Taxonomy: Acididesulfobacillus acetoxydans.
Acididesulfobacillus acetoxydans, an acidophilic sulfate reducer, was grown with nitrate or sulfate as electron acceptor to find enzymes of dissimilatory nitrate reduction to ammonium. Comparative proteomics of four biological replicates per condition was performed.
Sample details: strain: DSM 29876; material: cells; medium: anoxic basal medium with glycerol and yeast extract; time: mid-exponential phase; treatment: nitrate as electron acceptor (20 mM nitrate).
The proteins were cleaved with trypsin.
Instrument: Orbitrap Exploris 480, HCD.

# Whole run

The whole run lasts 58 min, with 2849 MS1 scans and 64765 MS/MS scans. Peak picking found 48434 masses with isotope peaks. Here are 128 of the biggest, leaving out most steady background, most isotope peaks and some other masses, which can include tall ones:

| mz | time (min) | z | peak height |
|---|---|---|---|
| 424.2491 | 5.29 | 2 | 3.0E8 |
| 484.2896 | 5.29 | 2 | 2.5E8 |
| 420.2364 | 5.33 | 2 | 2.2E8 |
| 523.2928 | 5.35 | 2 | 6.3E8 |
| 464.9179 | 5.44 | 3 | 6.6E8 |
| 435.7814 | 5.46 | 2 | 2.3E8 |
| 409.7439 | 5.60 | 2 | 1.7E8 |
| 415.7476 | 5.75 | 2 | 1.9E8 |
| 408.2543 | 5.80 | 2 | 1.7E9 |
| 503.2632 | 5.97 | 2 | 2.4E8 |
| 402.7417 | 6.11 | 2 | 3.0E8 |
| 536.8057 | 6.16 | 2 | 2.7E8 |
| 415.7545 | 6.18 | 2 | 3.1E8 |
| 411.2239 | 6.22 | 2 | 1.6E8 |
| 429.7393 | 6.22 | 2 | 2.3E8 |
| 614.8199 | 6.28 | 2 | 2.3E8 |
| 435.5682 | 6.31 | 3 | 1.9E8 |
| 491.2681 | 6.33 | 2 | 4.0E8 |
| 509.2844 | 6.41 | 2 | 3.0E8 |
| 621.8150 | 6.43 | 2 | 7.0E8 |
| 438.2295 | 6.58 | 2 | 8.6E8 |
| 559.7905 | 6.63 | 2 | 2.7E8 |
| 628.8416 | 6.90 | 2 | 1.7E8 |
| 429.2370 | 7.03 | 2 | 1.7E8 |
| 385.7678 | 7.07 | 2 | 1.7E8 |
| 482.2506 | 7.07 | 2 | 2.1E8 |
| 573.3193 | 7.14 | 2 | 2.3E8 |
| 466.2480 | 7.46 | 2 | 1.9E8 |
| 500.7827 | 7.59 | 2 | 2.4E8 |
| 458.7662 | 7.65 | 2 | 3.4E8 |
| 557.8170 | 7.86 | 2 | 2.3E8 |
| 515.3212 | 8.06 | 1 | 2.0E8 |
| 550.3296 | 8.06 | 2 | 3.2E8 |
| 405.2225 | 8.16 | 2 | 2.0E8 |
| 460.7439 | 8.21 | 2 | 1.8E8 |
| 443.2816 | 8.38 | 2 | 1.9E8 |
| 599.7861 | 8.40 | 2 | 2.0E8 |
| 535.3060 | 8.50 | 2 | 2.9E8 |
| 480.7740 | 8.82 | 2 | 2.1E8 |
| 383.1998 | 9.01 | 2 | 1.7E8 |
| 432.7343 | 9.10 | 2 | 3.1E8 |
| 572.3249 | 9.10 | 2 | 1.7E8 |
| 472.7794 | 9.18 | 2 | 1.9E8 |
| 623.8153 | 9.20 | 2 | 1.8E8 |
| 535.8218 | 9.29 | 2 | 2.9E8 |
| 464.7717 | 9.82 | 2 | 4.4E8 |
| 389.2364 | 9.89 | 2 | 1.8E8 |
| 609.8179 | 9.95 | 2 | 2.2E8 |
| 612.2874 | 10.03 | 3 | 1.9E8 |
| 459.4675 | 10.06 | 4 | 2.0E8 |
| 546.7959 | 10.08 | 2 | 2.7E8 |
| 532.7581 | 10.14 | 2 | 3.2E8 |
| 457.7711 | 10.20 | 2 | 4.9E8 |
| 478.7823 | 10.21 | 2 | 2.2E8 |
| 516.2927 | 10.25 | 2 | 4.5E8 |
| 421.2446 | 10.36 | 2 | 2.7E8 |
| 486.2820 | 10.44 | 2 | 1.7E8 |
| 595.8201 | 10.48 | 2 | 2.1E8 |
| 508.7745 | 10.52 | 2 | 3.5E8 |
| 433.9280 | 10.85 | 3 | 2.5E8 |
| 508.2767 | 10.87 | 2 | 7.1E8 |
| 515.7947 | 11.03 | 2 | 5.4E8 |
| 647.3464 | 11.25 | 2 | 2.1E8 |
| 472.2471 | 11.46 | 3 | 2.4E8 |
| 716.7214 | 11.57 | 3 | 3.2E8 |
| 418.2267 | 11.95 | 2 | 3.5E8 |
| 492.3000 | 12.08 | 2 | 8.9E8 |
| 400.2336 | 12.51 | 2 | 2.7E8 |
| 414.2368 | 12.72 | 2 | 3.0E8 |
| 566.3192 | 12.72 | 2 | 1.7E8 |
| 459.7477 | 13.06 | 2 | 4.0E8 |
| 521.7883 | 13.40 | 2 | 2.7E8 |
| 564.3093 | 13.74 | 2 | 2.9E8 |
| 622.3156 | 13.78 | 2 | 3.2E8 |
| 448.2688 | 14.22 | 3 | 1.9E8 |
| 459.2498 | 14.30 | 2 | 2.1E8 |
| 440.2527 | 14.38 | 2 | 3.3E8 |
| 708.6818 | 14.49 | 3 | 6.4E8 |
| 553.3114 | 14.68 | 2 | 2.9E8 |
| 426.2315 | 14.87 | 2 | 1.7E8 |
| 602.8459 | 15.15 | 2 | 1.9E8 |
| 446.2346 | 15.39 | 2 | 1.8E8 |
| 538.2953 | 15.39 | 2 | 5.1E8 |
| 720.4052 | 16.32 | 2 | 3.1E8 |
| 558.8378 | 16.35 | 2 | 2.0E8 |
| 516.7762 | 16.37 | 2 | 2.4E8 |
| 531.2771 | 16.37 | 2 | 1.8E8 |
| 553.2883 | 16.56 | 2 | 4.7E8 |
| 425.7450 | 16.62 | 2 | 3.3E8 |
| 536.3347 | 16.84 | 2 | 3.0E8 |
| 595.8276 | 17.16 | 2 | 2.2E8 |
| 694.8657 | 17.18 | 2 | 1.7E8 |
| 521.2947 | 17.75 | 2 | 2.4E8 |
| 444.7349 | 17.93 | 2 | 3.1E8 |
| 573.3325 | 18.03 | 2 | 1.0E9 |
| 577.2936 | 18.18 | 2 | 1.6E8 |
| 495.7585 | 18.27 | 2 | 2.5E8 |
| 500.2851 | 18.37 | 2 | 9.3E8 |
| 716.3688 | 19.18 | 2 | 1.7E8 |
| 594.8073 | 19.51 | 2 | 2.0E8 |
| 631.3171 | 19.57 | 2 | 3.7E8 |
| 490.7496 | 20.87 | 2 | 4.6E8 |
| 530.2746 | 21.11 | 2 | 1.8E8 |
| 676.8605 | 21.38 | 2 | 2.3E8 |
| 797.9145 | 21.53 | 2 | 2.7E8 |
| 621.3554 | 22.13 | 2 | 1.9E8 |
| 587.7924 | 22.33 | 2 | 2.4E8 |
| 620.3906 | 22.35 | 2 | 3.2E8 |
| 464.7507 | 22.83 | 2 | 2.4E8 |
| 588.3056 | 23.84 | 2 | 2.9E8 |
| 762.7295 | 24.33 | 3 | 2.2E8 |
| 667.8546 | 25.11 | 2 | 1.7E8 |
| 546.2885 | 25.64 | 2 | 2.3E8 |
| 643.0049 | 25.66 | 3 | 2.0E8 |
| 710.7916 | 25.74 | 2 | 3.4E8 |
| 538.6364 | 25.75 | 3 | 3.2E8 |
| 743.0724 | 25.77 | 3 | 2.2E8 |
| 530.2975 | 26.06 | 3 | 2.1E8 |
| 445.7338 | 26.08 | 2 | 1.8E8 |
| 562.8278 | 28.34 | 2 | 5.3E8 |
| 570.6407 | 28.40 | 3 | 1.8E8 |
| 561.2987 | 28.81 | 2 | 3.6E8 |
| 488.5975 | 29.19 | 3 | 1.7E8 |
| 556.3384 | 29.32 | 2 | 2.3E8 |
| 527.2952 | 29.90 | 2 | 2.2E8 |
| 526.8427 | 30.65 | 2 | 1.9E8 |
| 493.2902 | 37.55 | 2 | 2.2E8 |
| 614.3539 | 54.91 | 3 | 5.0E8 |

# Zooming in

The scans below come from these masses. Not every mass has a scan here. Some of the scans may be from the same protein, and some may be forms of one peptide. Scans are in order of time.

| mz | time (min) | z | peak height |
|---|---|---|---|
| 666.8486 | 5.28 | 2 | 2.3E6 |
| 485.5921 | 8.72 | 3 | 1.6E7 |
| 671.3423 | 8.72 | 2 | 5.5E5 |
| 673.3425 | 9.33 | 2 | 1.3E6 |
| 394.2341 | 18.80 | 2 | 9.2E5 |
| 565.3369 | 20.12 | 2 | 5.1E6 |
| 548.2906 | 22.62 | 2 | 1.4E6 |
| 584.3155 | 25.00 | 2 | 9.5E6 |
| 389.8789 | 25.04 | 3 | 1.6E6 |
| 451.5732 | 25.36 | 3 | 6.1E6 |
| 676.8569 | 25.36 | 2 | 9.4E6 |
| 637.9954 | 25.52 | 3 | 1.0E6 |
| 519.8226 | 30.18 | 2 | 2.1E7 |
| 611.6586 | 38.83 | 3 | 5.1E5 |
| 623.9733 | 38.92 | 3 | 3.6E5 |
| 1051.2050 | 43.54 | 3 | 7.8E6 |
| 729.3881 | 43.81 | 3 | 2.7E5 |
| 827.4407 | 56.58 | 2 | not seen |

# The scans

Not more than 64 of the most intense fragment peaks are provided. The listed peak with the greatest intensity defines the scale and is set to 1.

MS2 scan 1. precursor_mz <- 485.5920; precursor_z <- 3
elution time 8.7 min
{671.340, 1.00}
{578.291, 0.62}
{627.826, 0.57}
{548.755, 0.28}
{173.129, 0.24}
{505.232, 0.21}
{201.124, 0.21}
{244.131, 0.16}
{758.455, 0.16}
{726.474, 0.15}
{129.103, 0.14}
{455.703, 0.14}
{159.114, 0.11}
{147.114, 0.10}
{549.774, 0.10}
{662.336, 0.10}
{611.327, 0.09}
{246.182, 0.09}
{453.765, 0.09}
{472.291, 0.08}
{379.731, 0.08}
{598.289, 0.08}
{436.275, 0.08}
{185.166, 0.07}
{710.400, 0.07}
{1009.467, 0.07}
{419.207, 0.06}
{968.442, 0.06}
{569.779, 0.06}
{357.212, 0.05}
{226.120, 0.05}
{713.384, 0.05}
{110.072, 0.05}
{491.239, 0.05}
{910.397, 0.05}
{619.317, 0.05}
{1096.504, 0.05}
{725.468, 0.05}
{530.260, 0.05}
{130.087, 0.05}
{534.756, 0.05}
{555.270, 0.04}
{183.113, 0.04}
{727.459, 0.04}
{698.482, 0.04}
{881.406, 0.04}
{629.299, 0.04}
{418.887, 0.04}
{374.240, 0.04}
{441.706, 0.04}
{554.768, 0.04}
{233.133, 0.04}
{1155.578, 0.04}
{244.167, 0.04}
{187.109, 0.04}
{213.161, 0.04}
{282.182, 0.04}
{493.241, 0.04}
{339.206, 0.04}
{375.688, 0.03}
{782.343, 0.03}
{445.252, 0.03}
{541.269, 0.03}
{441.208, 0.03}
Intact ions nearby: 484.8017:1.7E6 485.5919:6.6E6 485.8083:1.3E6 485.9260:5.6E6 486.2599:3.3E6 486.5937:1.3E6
Matched peaks: 147.11 y1 +K | 246.18 y2 +V | 374.24 y3 +Q | 713.38 y6 +HAM | 549.77 y10^2 | 1155.58 y11 +G | 578.29 y11^2 | 627.83 y12^2 +V | 418.89 y12^3 | 671.34 y13^2 +S | 201.12 b2 +IS | 357.21 b4 +VG | 541.27 b11^2 | 129.10 y1-H2O | 130.09 y1-NH3 | 569.78 y11-NH3^2 | 619.32 y12-NH3^2 | 662.34 y13-H2O^2 | 183.11 b2-H2O | 282.18 b3-H2O | 339.21 b4-H2O | 173.13 a2 | 159.11 internal-SV-CO | 187.11 internal-SV | 226.12 internal-SVG-H2O | 244.13 internal-SVG | 110.07 imm. H
Possible peptides:
1. ISVGGGRDHAMQVK: 0.99
Protein: Uncharacterized protein (DEACI_2096, A0A8S0WI72)

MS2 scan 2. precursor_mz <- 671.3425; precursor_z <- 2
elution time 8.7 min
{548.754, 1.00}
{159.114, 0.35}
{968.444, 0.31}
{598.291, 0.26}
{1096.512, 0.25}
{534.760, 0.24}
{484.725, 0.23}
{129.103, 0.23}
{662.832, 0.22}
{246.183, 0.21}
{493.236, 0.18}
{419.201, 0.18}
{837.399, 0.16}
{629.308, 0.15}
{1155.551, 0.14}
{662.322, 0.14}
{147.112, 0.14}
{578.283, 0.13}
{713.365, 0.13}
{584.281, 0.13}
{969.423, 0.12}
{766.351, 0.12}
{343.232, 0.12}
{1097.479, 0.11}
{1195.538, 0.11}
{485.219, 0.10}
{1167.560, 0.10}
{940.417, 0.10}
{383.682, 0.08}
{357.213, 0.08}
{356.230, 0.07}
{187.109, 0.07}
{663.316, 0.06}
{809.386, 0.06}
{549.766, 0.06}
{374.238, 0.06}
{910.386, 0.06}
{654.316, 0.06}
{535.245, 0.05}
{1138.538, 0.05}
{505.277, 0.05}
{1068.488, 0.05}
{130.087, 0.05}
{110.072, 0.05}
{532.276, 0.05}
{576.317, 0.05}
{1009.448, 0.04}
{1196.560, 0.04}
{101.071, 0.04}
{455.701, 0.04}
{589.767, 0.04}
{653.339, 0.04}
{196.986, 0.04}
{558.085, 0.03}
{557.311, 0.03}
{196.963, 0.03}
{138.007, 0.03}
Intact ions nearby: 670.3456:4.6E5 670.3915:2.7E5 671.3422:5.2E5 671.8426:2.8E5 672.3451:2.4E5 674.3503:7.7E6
Against scan 1, this peptide measures about 113.08 Da lighter. The two peak together, so the shorter may have broken off the longer in the ion source. The peaks in common include scan 1's y1, y2, y3 and y11^2. Moved by the same mass, divided by the ion's charge: scan 1's b11^2 to 484.73 (b10^2 here).
Matched peaks: 147.11 y1 +K | 246.18 y2 +V | 374.24 y3 +Q | 505.28 y4 +M | 576.32 y5 +A | 713.37 y6 +H | 1155.55 y11 | 578.28 y11^2 | 187.11 b2 +SV | 629.31 b7 | 766.35 b8 +H | 383.68 b8^2 | 837.40 b9 +A | 419.20 b9^2 | 968.44 b10 +M | 484.73 b10^2 | 1096.51 b11 +Q | 548.75 b11^2 | 598.29 b12^2 +V | 129.10 y1-H2O | 130.09 y1-NH3 | 356.23 y3-H2O | 357.21 y3-NH3 | 1138.54 y11-NH3 | 589.77 b12-NH3^2 | 159.11 a2 | 662.32 precursor-H2O^2 | 662.83 precursor-NH3^2 | 101.07 imm. Q | 110.07 imm. H
Possible peptides:
1. SVGGGRDHAMQVK: 0.99
Protein: Uncharacterized protein (DEACI_2096, A0A8S0WI72)

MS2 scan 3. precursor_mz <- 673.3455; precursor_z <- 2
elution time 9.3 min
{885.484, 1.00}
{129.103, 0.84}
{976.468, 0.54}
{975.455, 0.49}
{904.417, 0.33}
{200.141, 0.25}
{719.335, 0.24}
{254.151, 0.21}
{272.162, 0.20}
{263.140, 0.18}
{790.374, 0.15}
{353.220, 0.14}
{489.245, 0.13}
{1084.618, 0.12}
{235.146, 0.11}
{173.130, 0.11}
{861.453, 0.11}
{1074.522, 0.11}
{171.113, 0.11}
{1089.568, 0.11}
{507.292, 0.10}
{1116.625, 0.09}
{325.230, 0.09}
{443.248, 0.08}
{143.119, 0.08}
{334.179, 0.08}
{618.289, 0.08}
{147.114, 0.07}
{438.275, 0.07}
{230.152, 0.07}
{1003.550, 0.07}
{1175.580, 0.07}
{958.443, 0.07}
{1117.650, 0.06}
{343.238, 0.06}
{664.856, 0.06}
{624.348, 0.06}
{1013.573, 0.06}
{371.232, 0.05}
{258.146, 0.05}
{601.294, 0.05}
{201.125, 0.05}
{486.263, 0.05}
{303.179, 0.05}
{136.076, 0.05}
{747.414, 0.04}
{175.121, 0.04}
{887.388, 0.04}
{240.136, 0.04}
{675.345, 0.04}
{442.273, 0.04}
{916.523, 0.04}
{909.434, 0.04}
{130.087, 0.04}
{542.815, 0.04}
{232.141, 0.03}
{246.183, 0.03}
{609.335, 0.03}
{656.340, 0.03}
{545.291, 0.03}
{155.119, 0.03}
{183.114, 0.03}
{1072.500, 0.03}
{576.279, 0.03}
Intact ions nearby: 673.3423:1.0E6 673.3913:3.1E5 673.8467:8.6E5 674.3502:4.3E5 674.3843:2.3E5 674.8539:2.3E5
Matched peaks: 175.12 y1 +R | 232.14 y2 +G | 303.18 y3 +A | 489.25 y5 +GE | 618.29 y6 +E | 719.34 y7 +T | 790.37 y8 +A | 904.42 y9 +N | 975.46 y10 +A | 1074.52 y11 +V | 1175.58 y12 +T | 171.11 b2 +VA | 272.16 b3 +T | 371.23 b4 +V | 442.27 b5 +A | 887.39 y9-NH3 | 254.15 b3-H2O | 353.22 b4-H2O | 609.34 b7-H2O | 143.12 a2 | 343.24 a4
Possible peptides:
1. VATVANATEGEAGR: 0.99
Protein: Invasin/intimin cell-adhesion (DEACI_1512, A0A8S0W872)
Probably co-isolated: VYAKPLVQGESR (2+), giving 263.14 b2 | 334.18 b3 | 576.28 y5 | 675.35 y6 | 885.48 y8 | 1084.62 y10

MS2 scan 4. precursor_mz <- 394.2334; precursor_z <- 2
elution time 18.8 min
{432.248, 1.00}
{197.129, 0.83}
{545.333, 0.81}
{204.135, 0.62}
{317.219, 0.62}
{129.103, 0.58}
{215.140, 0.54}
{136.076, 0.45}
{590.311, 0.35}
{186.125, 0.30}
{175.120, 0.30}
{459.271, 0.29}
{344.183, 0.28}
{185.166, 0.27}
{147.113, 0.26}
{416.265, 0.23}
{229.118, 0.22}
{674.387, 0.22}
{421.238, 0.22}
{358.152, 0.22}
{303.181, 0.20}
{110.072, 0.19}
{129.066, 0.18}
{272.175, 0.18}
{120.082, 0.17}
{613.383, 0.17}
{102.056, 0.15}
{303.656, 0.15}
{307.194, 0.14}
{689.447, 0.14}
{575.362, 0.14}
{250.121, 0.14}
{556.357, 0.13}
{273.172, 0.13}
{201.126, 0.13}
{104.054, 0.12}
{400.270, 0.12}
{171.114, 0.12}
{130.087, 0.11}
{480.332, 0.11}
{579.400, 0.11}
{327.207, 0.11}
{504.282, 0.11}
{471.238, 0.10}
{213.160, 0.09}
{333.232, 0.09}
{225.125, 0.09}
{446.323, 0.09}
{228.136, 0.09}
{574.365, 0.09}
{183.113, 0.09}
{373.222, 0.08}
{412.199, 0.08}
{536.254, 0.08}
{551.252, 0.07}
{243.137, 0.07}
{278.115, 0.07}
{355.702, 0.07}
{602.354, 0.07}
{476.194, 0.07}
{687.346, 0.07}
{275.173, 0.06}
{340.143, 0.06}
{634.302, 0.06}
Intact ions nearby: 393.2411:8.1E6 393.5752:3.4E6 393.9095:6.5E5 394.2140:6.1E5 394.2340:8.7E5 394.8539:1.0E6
Matched peaks: 147.11 y1 +K | 204.14 y2 +G | 317.22 y3 +L | 432.25 y4 +D | 545.33 y5 +I | 273.17 y5^2 | 243.14 b2 +EI | 129.10 y1-H2O | 130.09 y1-NH3 | 186.13 y2-H2O | 225.13 b2-H2O | 102.06 a1 | 215.14 a2
Possible peptides:
1. EIIDLGK: 0.99
Protein: Uncharacterized protein (DEACI_2096, A0A8S0WI72)
Probably co-isolated: GYHLYVGGNGGVKPR (4+), giving 175.12 y1 | 272.18 y2 | 358.15 b3 | 400.27 y3 | 471.24 b4 | 556.36 y5 | 613.38 y6 | 634.30 b5

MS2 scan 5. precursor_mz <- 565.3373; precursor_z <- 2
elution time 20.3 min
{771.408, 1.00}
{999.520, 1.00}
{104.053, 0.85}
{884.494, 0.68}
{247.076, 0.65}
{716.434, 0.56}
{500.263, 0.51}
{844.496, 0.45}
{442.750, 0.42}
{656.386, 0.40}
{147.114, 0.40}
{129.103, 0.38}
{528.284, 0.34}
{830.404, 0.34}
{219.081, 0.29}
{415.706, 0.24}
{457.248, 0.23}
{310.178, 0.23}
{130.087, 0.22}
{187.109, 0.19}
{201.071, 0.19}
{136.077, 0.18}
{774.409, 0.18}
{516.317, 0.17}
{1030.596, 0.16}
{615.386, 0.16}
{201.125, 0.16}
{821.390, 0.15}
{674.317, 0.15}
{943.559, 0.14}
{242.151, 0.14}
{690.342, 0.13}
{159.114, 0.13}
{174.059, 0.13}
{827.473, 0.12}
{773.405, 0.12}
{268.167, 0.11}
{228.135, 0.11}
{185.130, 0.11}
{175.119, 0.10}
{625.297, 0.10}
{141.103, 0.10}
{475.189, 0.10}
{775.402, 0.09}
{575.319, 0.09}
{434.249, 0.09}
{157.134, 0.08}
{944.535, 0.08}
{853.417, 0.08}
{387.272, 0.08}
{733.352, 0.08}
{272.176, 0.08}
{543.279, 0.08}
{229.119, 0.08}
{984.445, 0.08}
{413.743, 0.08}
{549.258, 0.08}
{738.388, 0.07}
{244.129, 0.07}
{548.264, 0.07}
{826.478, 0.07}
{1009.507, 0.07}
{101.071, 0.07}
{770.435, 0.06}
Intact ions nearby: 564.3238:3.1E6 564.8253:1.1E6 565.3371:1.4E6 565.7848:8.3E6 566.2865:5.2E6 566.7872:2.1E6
Matched peaks: 175.12 y1 +R | 387.27 y3 +VI | 516.32 y4 +E | 615.39 y5 +V | 716.43 y6 +T | 844.50 y7 +Q | 943.56 y8 +V | 1030.60 y9 +S | 187.11 b2 +VS | 826.48 y7-H2O | 827.47 y7-NH3 | 413.74 y7-H2O^2 | 268.17 b3-H2O | 159.11 a2 | 101.07 imm. Q
Possible peptides:
1. VSVQTVEVIR: 0.99
Protein: Carbon monoxide dehydrogenase accessory protein CooC (DEACI_1306, A0A8S0X5P8)

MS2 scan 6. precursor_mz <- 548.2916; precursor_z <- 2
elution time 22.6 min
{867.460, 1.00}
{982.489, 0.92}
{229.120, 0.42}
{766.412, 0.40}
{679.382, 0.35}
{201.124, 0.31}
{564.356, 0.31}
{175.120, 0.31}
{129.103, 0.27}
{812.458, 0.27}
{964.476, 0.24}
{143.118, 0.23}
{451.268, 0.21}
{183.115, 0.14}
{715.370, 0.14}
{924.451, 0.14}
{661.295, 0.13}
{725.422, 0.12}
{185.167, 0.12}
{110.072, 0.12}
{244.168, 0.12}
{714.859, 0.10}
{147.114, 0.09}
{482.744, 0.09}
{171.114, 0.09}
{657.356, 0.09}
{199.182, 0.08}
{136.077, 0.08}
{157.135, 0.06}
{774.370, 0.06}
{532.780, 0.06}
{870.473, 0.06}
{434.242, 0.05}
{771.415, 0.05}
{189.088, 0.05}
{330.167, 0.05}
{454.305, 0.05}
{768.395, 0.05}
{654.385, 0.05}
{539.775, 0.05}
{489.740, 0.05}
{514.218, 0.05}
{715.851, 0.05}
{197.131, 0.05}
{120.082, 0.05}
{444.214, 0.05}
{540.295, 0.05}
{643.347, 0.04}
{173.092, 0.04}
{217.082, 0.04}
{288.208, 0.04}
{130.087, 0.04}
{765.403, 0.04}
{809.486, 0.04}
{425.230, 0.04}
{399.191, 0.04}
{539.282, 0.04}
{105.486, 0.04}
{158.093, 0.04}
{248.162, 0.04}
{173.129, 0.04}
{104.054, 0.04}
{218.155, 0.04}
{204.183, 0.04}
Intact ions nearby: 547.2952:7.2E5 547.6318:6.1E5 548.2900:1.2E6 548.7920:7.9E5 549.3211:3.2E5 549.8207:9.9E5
Matched peaks: 175.12 y1 +R | 451.27 y3 +YI | 564.36 y4 +I | 679.38 y5 +D | 766.41 y6 +S | 867.46 y7 +T | 982.49 y8 +D | 229.12 b2 +ID | 330.17 b3 +T | 158.09 y1-NH3 | 434.24 y3-NH3 | 425.23 y7-H2O^2 | 964.48 y8-H2O | 482.74 y8-H2O^2 | 399.19 b4-H2O | 514.22 b5-H2O | 201.12 a2 | 539.28 precursor-H2O^2 | 539.78 precursor-NH3^2 | 189.09 internal-TS | 217.08 internal-DT | 136.08 imm. Y
Possible peptides:
1. IDTSDIYIR: 0.99
Protein: Uncharacterized protein (DEACI_0572, A0A8S0VVP9)

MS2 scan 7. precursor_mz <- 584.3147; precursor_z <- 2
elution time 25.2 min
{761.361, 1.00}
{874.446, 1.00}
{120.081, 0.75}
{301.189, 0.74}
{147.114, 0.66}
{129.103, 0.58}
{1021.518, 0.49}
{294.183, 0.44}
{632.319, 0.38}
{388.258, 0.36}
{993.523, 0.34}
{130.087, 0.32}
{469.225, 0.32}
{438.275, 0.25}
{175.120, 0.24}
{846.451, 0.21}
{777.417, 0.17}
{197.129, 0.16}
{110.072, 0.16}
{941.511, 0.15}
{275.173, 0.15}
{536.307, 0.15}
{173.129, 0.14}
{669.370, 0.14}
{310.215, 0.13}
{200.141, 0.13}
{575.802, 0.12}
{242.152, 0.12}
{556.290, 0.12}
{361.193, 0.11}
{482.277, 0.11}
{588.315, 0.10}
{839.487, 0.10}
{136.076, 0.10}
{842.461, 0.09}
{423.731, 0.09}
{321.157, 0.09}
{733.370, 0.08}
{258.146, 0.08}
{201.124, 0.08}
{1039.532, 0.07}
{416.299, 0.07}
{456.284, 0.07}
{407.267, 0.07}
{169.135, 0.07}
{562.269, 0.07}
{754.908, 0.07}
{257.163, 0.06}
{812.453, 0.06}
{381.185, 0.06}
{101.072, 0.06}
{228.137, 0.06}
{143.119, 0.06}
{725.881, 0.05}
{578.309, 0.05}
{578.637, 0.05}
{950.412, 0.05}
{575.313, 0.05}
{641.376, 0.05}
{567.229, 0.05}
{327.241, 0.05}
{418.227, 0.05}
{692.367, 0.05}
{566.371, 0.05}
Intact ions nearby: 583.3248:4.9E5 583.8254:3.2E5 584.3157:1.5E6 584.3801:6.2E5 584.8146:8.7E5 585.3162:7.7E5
Matched peaks: 147.11 y1 +K | 294.18 y2 +F | 407.27 y3 +L | 536.31 y4 +E | 632.32 b5 | 761.36 b6 +E | 381.19 b6^2 | 874.45 b7 +L | 1021.52 b8 +F | 129.10 y1-H2O | 130.09 y1-NH3 | 733.37 a6 | 846.45 a7 | 993.52 a8 | 575.31 precursor-H2O^2 | 575.80 precursor-NH3^2 | 120.08 imm. F
Possible peptides:
1. VNRFDELFK: 0.98
Protein: Uncharacterized protein (DEACI_2096, A0A8S0WI72)

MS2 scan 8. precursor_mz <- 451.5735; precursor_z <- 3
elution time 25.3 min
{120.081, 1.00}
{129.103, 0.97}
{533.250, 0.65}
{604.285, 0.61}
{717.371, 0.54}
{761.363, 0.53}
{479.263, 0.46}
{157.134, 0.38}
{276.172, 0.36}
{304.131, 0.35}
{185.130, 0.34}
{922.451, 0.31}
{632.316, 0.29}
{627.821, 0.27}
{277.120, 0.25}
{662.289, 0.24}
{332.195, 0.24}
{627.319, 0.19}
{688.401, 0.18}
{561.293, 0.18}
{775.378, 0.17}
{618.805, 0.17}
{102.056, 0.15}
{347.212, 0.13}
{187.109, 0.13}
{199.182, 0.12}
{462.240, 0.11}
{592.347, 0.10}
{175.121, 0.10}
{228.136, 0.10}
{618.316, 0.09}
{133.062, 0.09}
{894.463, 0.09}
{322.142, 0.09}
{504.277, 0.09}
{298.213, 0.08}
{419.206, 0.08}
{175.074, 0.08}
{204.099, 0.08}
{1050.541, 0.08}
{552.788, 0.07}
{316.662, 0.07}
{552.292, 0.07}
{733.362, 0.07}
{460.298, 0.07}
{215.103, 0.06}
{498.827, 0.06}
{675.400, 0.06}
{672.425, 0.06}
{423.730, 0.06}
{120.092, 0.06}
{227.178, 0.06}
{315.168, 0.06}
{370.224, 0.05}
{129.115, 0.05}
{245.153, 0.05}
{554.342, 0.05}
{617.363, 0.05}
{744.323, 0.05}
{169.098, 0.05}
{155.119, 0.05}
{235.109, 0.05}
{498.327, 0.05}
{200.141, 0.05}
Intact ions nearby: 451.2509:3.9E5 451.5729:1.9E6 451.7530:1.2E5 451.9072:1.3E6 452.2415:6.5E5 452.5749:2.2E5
Relative to scan 7, this peptide measures about 185.08 Da heavier. The peaks in common include that scan's b5 and b6. Moved by the same mass: that scan's y1 to 332.20 (y3 here), y2 to 479.26 (y4 here), y3 to 592.35 (y5 here).
Matched peaks: 133.06 y1 +N | 204.10 y2 +A | 332.20 y3 +K | 479.26 y4 +F | 592.35 y5 +L | 627.32 y10^2 | 370.22 b3 +VNR | 632.32 b5 +FD | 316.66 b5^2 | 761.36 b6 +E | 315.17 y3-NH3 | 462.24 y4-NH3 | 561.29 y9-H2O^2 | 618.32 y10-H2O^2 | 618.81 y10-NH3^2 | 733.36 a6 | 347.21 internal-FKA | 419.21 internal-RFD | 533.25 internal-NRFD | 102.06 imm. E | 120.08 imm. F | 129.12 imm. R | 627.82 y10^2 isotope
Possible peptides:
1. VNRFDELFKAN: 0.99
Protein: Uncharacterized protein (DEACI_2096, A0A8S0WI72)

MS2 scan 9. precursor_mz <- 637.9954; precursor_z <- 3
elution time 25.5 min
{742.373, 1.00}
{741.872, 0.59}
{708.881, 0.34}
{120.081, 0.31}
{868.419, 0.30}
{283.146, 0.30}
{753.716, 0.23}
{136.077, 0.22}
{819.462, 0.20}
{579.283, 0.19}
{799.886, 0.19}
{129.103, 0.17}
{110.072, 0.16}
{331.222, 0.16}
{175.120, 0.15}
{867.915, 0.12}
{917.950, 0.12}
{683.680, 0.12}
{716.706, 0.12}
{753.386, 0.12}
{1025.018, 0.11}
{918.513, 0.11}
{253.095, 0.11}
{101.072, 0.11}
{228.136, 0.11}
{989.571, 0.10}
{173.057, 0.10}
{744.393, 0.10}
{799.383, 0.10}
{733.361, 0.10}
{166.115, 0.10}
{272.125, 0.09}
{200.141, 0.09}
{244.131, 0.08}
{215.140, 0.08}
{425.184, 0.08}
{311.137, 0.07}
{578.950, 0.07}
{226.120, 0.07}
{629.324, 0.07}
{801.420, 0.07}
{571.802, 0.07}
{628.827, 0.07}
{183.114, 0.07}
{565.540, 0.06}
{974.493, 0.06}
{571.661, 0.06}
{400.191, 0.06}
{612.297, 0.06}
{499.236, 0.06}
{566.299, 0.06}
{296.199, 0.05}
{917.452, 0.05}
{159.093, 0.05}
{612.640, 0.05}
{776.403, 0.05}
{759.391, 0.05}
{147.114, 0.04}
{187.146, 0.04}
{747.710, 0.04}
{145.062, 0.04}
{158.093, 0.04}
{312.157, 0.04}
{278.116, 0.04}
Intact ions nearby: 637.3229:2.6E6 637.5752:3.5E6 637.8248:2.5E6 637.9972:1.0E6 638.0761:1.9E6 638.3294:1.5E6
Matched peaks: 147.11 y1 +K | 819.46 y7 | 989.57 y9 +AV | 708.88 y13^2 | 744.39 y14^2 +A | 801.42 y15^2 +N | 311.14 b2 +FY | 425.18 b3 +N | 129.10 y1-H2O | 283.15 a2 | 499.24 internal-PSGWA | 101.07 imm. Q | 120.08 imm. F | 136.08 imm. Y | 159.09 imm. W
Possible peptides:
1. FYNAPSGWAVSTIDQKK: 0.90
Protein: Substrate binding domain of ABC-type glycine betaine transport system (DEACI_1612, A0A8S0X251)

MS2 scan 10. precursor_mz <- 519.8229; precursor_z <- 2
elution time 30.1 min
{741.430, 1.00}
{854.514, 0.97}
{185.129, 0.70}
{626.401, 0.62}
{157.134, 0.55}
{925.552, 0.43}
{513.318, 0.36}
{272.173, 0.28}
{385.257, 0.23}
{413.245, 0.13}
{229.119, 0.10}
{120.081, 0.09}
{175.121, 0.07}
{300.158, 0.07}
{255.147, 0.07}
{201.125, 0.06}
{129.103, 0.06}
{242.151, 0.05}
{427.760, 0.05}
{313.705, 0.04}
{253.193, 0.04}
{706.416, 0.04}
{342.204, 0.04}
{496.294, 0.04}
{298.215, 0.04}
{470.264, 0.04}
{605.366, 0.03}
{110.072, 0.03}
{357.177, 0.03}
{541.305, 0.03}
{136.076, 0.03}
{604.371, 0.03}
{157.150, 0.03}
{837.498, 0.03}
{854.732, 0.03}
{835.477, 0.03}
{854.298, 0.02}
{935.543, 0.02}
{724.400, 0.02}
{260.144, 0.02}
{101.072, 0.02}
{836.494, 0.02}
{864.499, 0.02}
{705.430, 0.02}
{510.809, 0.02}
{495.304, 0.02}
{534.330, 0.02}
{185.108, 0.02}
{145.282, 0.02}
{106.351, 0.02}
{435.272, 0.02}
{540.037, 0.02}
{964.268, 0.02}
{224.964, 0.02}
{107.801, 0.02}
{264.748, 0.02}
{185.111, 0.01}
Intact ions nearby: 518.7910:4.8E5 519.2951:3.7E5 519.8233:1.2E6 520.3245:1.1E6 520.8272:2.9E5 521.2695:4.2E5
Matched peaks: 175.12 y1 +R | 272.17 y2 +P | 385.26 y3 +I | 513.32 y4 +Q | 626.40 y5 +L | 313.71 y5^2 | 741.43 y6 +D | 854.51 y7 +L | 427.76 y7^2 | 925.55 y8 +A | 185.13 b2 +LA | 298.22 b3 +L | 413.25 b4 +D | 255.15 y2-NH3 | 495.30 y4-H2O | 496.29 y4-NH3 | 724.40 y6-NH3 | 157.13 a2 | 201.13 internal-LD-CO | 229.12 internal-LD | 242.15 internal-LQ | 300.16 internal-ALD | 342.20 internal-LDL | 357.18 internal-DLQ | 470.26 internal-LDLQ | 101.07 imm. Q
Possible peptides:
1. LALDLQIPR: 0.99
Protein: Carbon monoxide dehydrogenase accessory protein CooC (DEACI_1306, A0A8S0X5P8)

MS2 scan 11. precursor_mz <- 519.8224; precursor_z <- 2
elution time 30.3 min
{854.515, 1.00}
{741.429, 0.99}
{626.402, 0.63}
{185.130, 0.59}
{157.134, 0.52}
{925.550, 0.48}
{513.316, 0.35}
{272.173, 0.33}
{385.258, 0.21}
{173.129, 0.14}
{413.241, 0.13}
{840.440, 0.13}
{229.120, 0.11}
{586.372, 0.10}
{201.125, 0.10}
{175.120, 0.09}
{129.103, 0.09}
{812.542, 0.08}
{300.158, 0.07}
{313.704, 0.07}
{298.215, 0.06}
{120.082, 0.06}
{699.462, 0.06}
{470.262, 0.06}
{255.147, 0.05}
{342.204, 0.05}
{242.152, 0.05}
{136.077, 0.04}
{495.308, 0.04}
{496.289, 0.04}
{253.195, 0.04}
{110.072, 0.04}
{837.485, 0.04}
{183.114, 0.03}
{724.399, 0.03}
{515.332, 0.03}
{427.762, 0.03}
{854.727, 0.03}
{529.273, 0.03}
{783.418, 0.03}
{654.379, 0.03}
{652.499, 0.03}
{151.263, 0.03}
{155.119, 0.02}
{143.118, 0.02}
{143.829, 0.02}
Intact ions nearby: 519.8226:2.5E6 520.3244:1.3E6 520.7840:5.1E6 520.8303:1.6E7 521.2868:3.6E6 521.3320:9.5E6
Same precursor as scan 10 and at about the same time. Shared peaks include scan 10's y3, y4, y5, y5^2, y6, y7, y7^2 and y8.
Matched peaks: 175.12 y1 +R | 272.17 y2 +P | 385.26 y3 +I | 513.32 y4 +Q | 626.40 y5 +L | 313.70 y5^2 | 741.43 y6 +D | 854.52 y7 +L | 427.76 y7^2 | 925.55 y8 +A | 185.13 b2 +LA | 298.22 b3 +L | 413.24 b4 +D | 654.38 b6 +LQ | 255.15 y2-NH3 | 495.31 y4-H2O | 496.29 y4-NH3 | 724.40 y6-NH3 | 837.49 y7-NH3 | 157.13 a2 | 201.13 internal-LD-CO | 229.12 internal-LD | 242.15 internal-LQ | 300.16 internal-ALD | 342.20 internal-LDL | 470.26 internal-LDLQ
Possible peptides:
1. LALDLQIPR: 0.99
Protein: Carbon monoxide dehydrogenase accessory protein CooC (DEACI_1306, A0A8S0X5P8)

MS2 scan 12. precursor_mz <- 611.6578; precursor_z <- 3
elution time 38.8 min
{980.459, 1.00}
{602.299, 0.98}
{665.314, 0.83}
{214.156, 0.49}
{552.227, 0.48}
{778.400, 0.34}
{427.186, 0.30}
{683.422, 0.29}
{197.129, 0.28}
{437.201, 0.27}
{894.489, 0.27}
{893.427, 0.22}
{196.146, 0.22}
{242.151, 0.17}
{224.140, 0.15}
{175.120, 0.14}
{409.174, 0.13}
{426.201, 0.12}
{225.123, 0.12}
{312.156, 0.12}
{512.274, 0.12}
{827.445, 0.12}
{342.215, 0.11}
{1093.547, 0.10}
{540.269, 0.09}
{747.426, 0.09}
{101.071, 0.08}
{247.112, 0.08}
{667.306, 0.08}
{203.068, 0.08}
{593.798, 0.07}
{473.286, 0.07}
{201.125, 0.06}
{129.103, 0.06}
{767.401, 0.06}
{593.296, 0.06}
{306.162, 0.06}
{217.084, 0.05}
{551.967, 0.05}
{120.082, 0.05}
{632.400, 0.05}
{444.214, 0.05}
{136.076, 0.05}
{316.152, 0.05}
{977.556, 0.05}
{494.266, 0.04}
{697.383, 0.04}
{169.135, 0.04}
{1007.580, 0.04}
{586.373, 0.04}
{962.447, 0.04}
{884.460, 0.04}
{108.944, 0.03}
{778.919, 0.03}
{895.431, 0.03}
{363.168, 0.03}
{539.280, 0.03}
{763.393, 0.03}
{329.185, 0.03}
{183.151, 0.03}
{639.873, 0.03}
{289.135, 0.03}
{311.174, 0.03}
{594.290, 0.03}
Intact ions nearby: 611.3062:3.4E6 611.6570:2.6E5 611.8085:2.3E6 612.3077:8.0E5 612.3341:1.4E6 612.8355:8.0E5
Matched peaks: 175.12 y1 +R | 473.29 y4 +GQI | 586.37 y5 +L | 683.42 y6 +P | 342.22 y6^2 | 101.07 imm. Q | 136.08 imm. Y
Possible peptides:
1. VDDILDDYSIPLGQIR via the M+1 peak: 0.60
Protein: Carbon monoxide dehydrogenase accessory protein CooC (DEACI_1306, A0A8S0X5P8), if the peptide is right

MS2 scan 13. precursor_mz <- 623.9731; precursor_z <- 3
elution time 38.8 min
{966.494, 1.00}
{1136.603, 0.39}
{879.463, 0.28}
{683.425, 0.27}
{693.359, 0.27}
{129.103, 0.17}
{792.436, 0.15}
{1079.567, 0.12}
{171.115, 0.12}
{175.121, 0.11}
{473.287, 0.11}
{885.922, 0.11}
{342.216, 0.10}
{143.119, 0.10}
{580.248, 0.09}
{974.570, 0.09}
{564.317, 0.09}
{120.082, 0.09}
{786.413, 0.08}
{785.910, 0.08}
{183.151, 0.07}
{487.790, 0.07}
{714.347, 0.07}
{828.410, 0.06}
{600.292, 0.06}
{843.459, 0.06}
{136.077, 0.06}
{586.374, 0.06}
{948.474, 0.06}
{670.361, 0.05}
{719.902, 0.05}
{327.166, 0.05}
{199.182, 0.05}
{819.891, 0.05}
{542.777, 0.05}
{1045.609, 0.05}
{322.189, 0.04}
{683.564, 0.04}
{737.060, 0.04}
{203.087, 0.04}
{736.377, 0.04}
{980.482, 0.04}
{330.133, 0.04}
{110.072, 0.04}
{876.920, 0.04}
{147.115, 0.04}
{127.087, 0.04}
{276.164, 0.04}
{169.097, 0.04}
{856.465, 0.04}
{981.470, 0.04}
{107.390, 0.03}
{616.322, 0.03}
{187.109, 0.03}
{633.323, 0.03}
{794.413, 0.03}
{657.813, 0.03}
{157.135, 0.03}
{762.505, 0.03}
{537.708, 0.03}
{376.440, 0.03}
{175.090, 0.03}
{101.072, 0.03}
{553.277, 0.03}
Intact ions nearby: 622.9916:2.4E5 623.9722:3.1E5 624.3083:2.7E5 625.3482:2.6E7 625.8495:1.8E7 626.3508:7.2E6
Matched peaks: 175.12 y1 +R | 473.29 y4 +GQI | 586.37 y5 +L | 683.43 y6 +P | 342.22 y6^2 | 600.29 y10^2 | 657.81 y11^2 +D | 714.35 y12^2 +L | 828.41 y14^2 +DI | 885.92 y15^2 +D | 330.13 b3 +VDD | 819.89 y14-NH3^2 | 876.92 y15-H2O^2 | 187.11 a2 | 101.07 imm. Q | 136.08 imm. Y
Possible peptides:
1. VDDILDDYSIPLGQIR, carrying a calcium ion in place of two protons (+37.947 Da) at an undetermined site: 0.90
Protein: Carbon monoxide dehydrogenase accessory protein CooC (DEACI_1306, A0A8S0X5P8)

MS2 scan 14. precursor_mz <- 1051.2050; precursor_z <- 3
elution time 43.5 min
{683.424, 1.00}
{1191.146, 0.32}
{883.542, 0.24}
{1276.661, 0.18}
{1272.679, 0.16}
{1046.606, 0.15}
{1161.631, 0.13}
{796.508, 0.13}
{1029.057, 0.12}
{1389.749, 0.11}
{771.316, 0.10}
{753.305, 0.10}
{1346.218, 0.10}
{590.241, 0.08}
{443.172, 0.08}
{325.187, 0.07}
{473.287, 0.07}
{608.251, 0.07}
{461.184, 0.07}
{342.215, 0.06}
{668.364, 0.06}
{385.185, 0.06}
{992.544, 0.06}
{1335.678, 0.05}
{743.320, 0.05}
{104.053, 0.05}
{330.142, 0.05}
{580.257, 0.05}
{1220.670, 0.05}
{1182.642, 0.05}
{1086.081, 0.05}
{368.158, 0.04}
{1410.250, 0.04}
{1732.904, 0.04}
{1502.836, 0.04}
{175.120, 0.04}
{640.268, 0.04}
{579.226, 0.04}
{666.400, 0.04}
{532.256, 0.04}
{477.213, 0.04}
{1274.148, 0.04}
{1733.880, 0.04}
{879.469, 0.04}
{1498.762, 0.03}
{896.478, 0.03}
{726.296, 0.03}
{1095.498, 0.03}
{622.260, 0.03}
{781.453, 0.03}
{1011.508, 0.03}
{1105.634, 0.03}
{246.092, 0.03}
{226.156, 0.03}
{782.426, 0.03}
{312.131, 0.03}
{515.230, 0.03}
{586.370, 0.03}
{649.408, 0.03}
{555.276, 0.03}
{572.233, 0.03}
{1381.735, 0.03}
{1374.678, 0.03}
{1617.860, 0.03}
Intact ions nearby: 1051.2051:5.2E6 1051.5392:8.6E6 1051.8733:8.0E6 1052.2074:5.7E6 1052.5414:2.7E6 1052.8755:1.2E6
Against scan 13, the neutral mass is about 1281.70 Da heavier. Shared peaks include scan 13's y1, y4, y5, y6 and y6^2.
Matched peaks: 175.12 y1 +R | 473.29 y4 +GQI | 586.37 y5 +L | 683.42 y6 +P | 342.22 y6^2 | 796.51 y7 +I | 883.54 y8 +S | 1046.61 y9 +Y | 1161.63 y10 +D | 1276.66 y11 +D | 1389.75 y12 +L | 1502.84 y13 +I | 1617.86 y14 +D | 1029.06 y18^2 | 1086.08 y19^2 +N | 1191.15 y21^2 +PL | 1272.68 y22^2 +Y | 1346.22 y23^2 +F | 1381.74 y24^2 +A | 1410.25 y25^2 +G | 246.09 b3 +MGG | 461.18 b6 +SGA | 608.25 b7 +F | 771.32 b8 +Y | 1095.50 b11 +PLN | 666.40 y6-NH3 | 1182.64 y21-NH3^2 | 443.17 b6-H2O | 590.24 b7-H2O | 753.31 b8-H2O | 580.26 a7 | 743.32 a8 | 226.16 internal-PK | 325.19 internal-PLN | 649.41 internal-PLNPKV | 668.36 internal-PKVDDI | 104.05 imm. M
Possible peptides:
1. MGGSGAFYPLNPKVDDILDDYSIPLGQIR: 0.99
Protein: Carbon monoxide dehydrogenase accessory protein CooC (DEACI_1306, A0A8S0X5P8)

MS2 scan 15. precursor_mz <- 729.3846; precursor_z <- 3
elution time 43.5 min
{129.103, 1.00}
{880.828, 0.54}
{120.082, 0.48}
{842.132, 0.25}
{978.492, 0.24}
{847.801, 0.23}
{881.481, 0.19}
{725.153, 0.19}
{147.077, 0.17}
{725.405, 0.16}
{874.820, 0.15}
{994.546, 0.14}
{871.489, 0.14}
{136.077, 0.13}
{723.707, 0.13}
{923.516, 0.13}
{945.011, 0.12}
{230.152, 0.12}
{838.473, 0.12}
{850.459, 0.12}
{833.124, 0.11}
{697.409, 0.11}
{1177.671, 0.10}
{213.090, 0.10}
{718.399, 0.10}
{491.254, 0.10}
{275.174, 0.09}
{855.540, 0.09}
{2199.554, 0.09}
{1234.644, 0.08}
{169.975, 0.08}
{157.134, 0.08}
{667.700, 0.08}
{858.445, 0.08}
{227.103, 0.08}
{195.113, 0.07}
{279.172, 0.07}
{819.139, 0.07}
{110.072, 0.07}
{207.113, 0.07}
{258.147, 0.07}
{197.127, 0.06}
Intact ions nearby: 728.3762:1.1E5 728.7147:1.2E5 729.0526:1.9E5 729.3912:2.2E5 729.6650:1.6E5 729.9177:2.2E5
Matched peaks: none made
Possible peptides: unidentified

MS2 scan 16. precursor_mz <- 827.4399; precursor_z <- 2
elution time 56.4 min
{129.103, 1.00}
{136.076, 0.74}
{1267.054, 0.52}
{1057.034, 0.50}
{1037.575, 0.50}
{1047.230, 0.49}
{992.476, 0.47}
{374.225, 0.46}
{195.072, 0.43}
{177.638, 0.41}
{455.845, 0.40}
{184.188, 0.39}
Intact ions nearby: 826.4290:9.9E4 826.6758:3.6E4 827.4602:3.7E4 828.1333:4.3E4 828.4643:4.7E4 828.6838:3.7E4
Matched peaks: 992.48 y8 | 129.10 y1-H2O | 136.08 imm. Y
Possible peptides:
1. KEKYLGEDLRQM(ox)K: 0.50
Protein: Bcr/CflA family efflux transporter (DEACI_1437, A0A8S0WMU1), if the peptide is right

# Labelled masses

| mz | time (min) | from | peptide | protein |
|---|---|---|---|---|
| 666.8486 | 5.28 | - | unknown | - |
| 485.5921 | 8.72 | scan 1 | ISVGGGRDHAMQVK | Uncharacterized protein (A0A8S0WI72) |
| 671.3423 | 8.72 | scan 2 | SVGGGRDHAMQVK | Uncharacterized protein (A0A8S0WI72) |
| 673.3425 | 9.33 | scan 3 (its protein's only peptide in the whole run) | VATVANATEGEAGR | Invasin/intimin cell-adhesion (A0A8S0W872) (rests on one peptide) |
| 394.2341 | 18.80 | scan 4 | EIIDLGK | Uncharacterized protein (A0A8S0WI72) |
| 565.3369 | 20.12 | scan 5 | VSVQTVEVIR | Carbon monoxide dehydrogenase accessory protein CooC (A0A8S0X5P8) |
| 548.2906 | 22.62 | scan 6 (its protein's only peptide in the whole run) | IDTSDIYIR | Uncharacterized protein (A0A8S0VVP9) (rests on one peptide) |
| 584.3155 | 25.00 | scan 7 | VNRFDELFK | Uncharacterized protein (A0A8S0WI72) |
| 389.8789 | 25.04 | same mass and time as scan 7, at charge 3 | VNRFDELFK | Uncharacterized protein (A0A8S0WI72) |
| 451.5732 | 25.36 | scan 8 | VNRFDELFKAN | Uncharacterized protein (A0A8S0WI72) |
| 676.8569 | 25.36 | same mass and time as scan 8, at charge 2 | VNRFDELFKAN | Uncharacterized protein (A0A8S0WI72) |
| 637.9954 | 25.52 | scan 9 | FYNAPSGWAVSTIDQKK | Substrate binding domain of ABC-type glycine betaine transport system (A0A8S0X251) |
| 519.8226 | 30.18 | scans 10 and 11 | LALDLQIPR | Carbon monoxide dehydrogenase accessory protein CooC (A0A8S0X5P8) |
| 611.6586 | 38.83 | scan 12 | VDDILDDYSIPLGQIR via the M+1 peak (uncertain) | Carbon monoxide dehydrogenase accessory protein CooC (A0A8S0X5P8), if the peptide is right |
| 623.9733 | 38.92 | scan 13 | VDDILDDYSIPLGQIR + a calcium ion in place of two protons (+37.947 Da) (site open) | Carbon monoxide dehydrogenase accessory protein CooC (A0A8S0X5P8) |
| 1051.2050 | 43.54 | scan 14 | MGGSGAFYPLNPKVDDILDDYSIPLGQIR | Carbon monoxide dehydrogenase accessory protein CooC (A0A8S0X5P8) |
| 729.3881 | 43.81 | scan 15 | unknown | - |
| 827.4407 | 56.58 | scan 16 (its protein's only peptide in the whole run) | KEKYLGEDLRQM(ox)K (uncertain) | Bcr/CflA family efflux transporter (A0A8S0WMU1), if the peptide is right (rests on one peptide) |

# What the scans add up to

- Scans 1, 2, 4, 7 and 8: 5 peptides of Uncharacterized protein (DEACI_2096, A0A8S0WI72). These scans cover residues 115-121 and 137-161 of its 161 residues.
- Scans 5, 10, 11, 13 and 14: 4 peptides of Carbon monoxide dehydrogenase accessory protein CooC (DEACI_1306, A0A8S0X5P8). These scans cover residues 70-98, 166-175 and 177-185 of its 253 residues. Scan 12 may belong here too.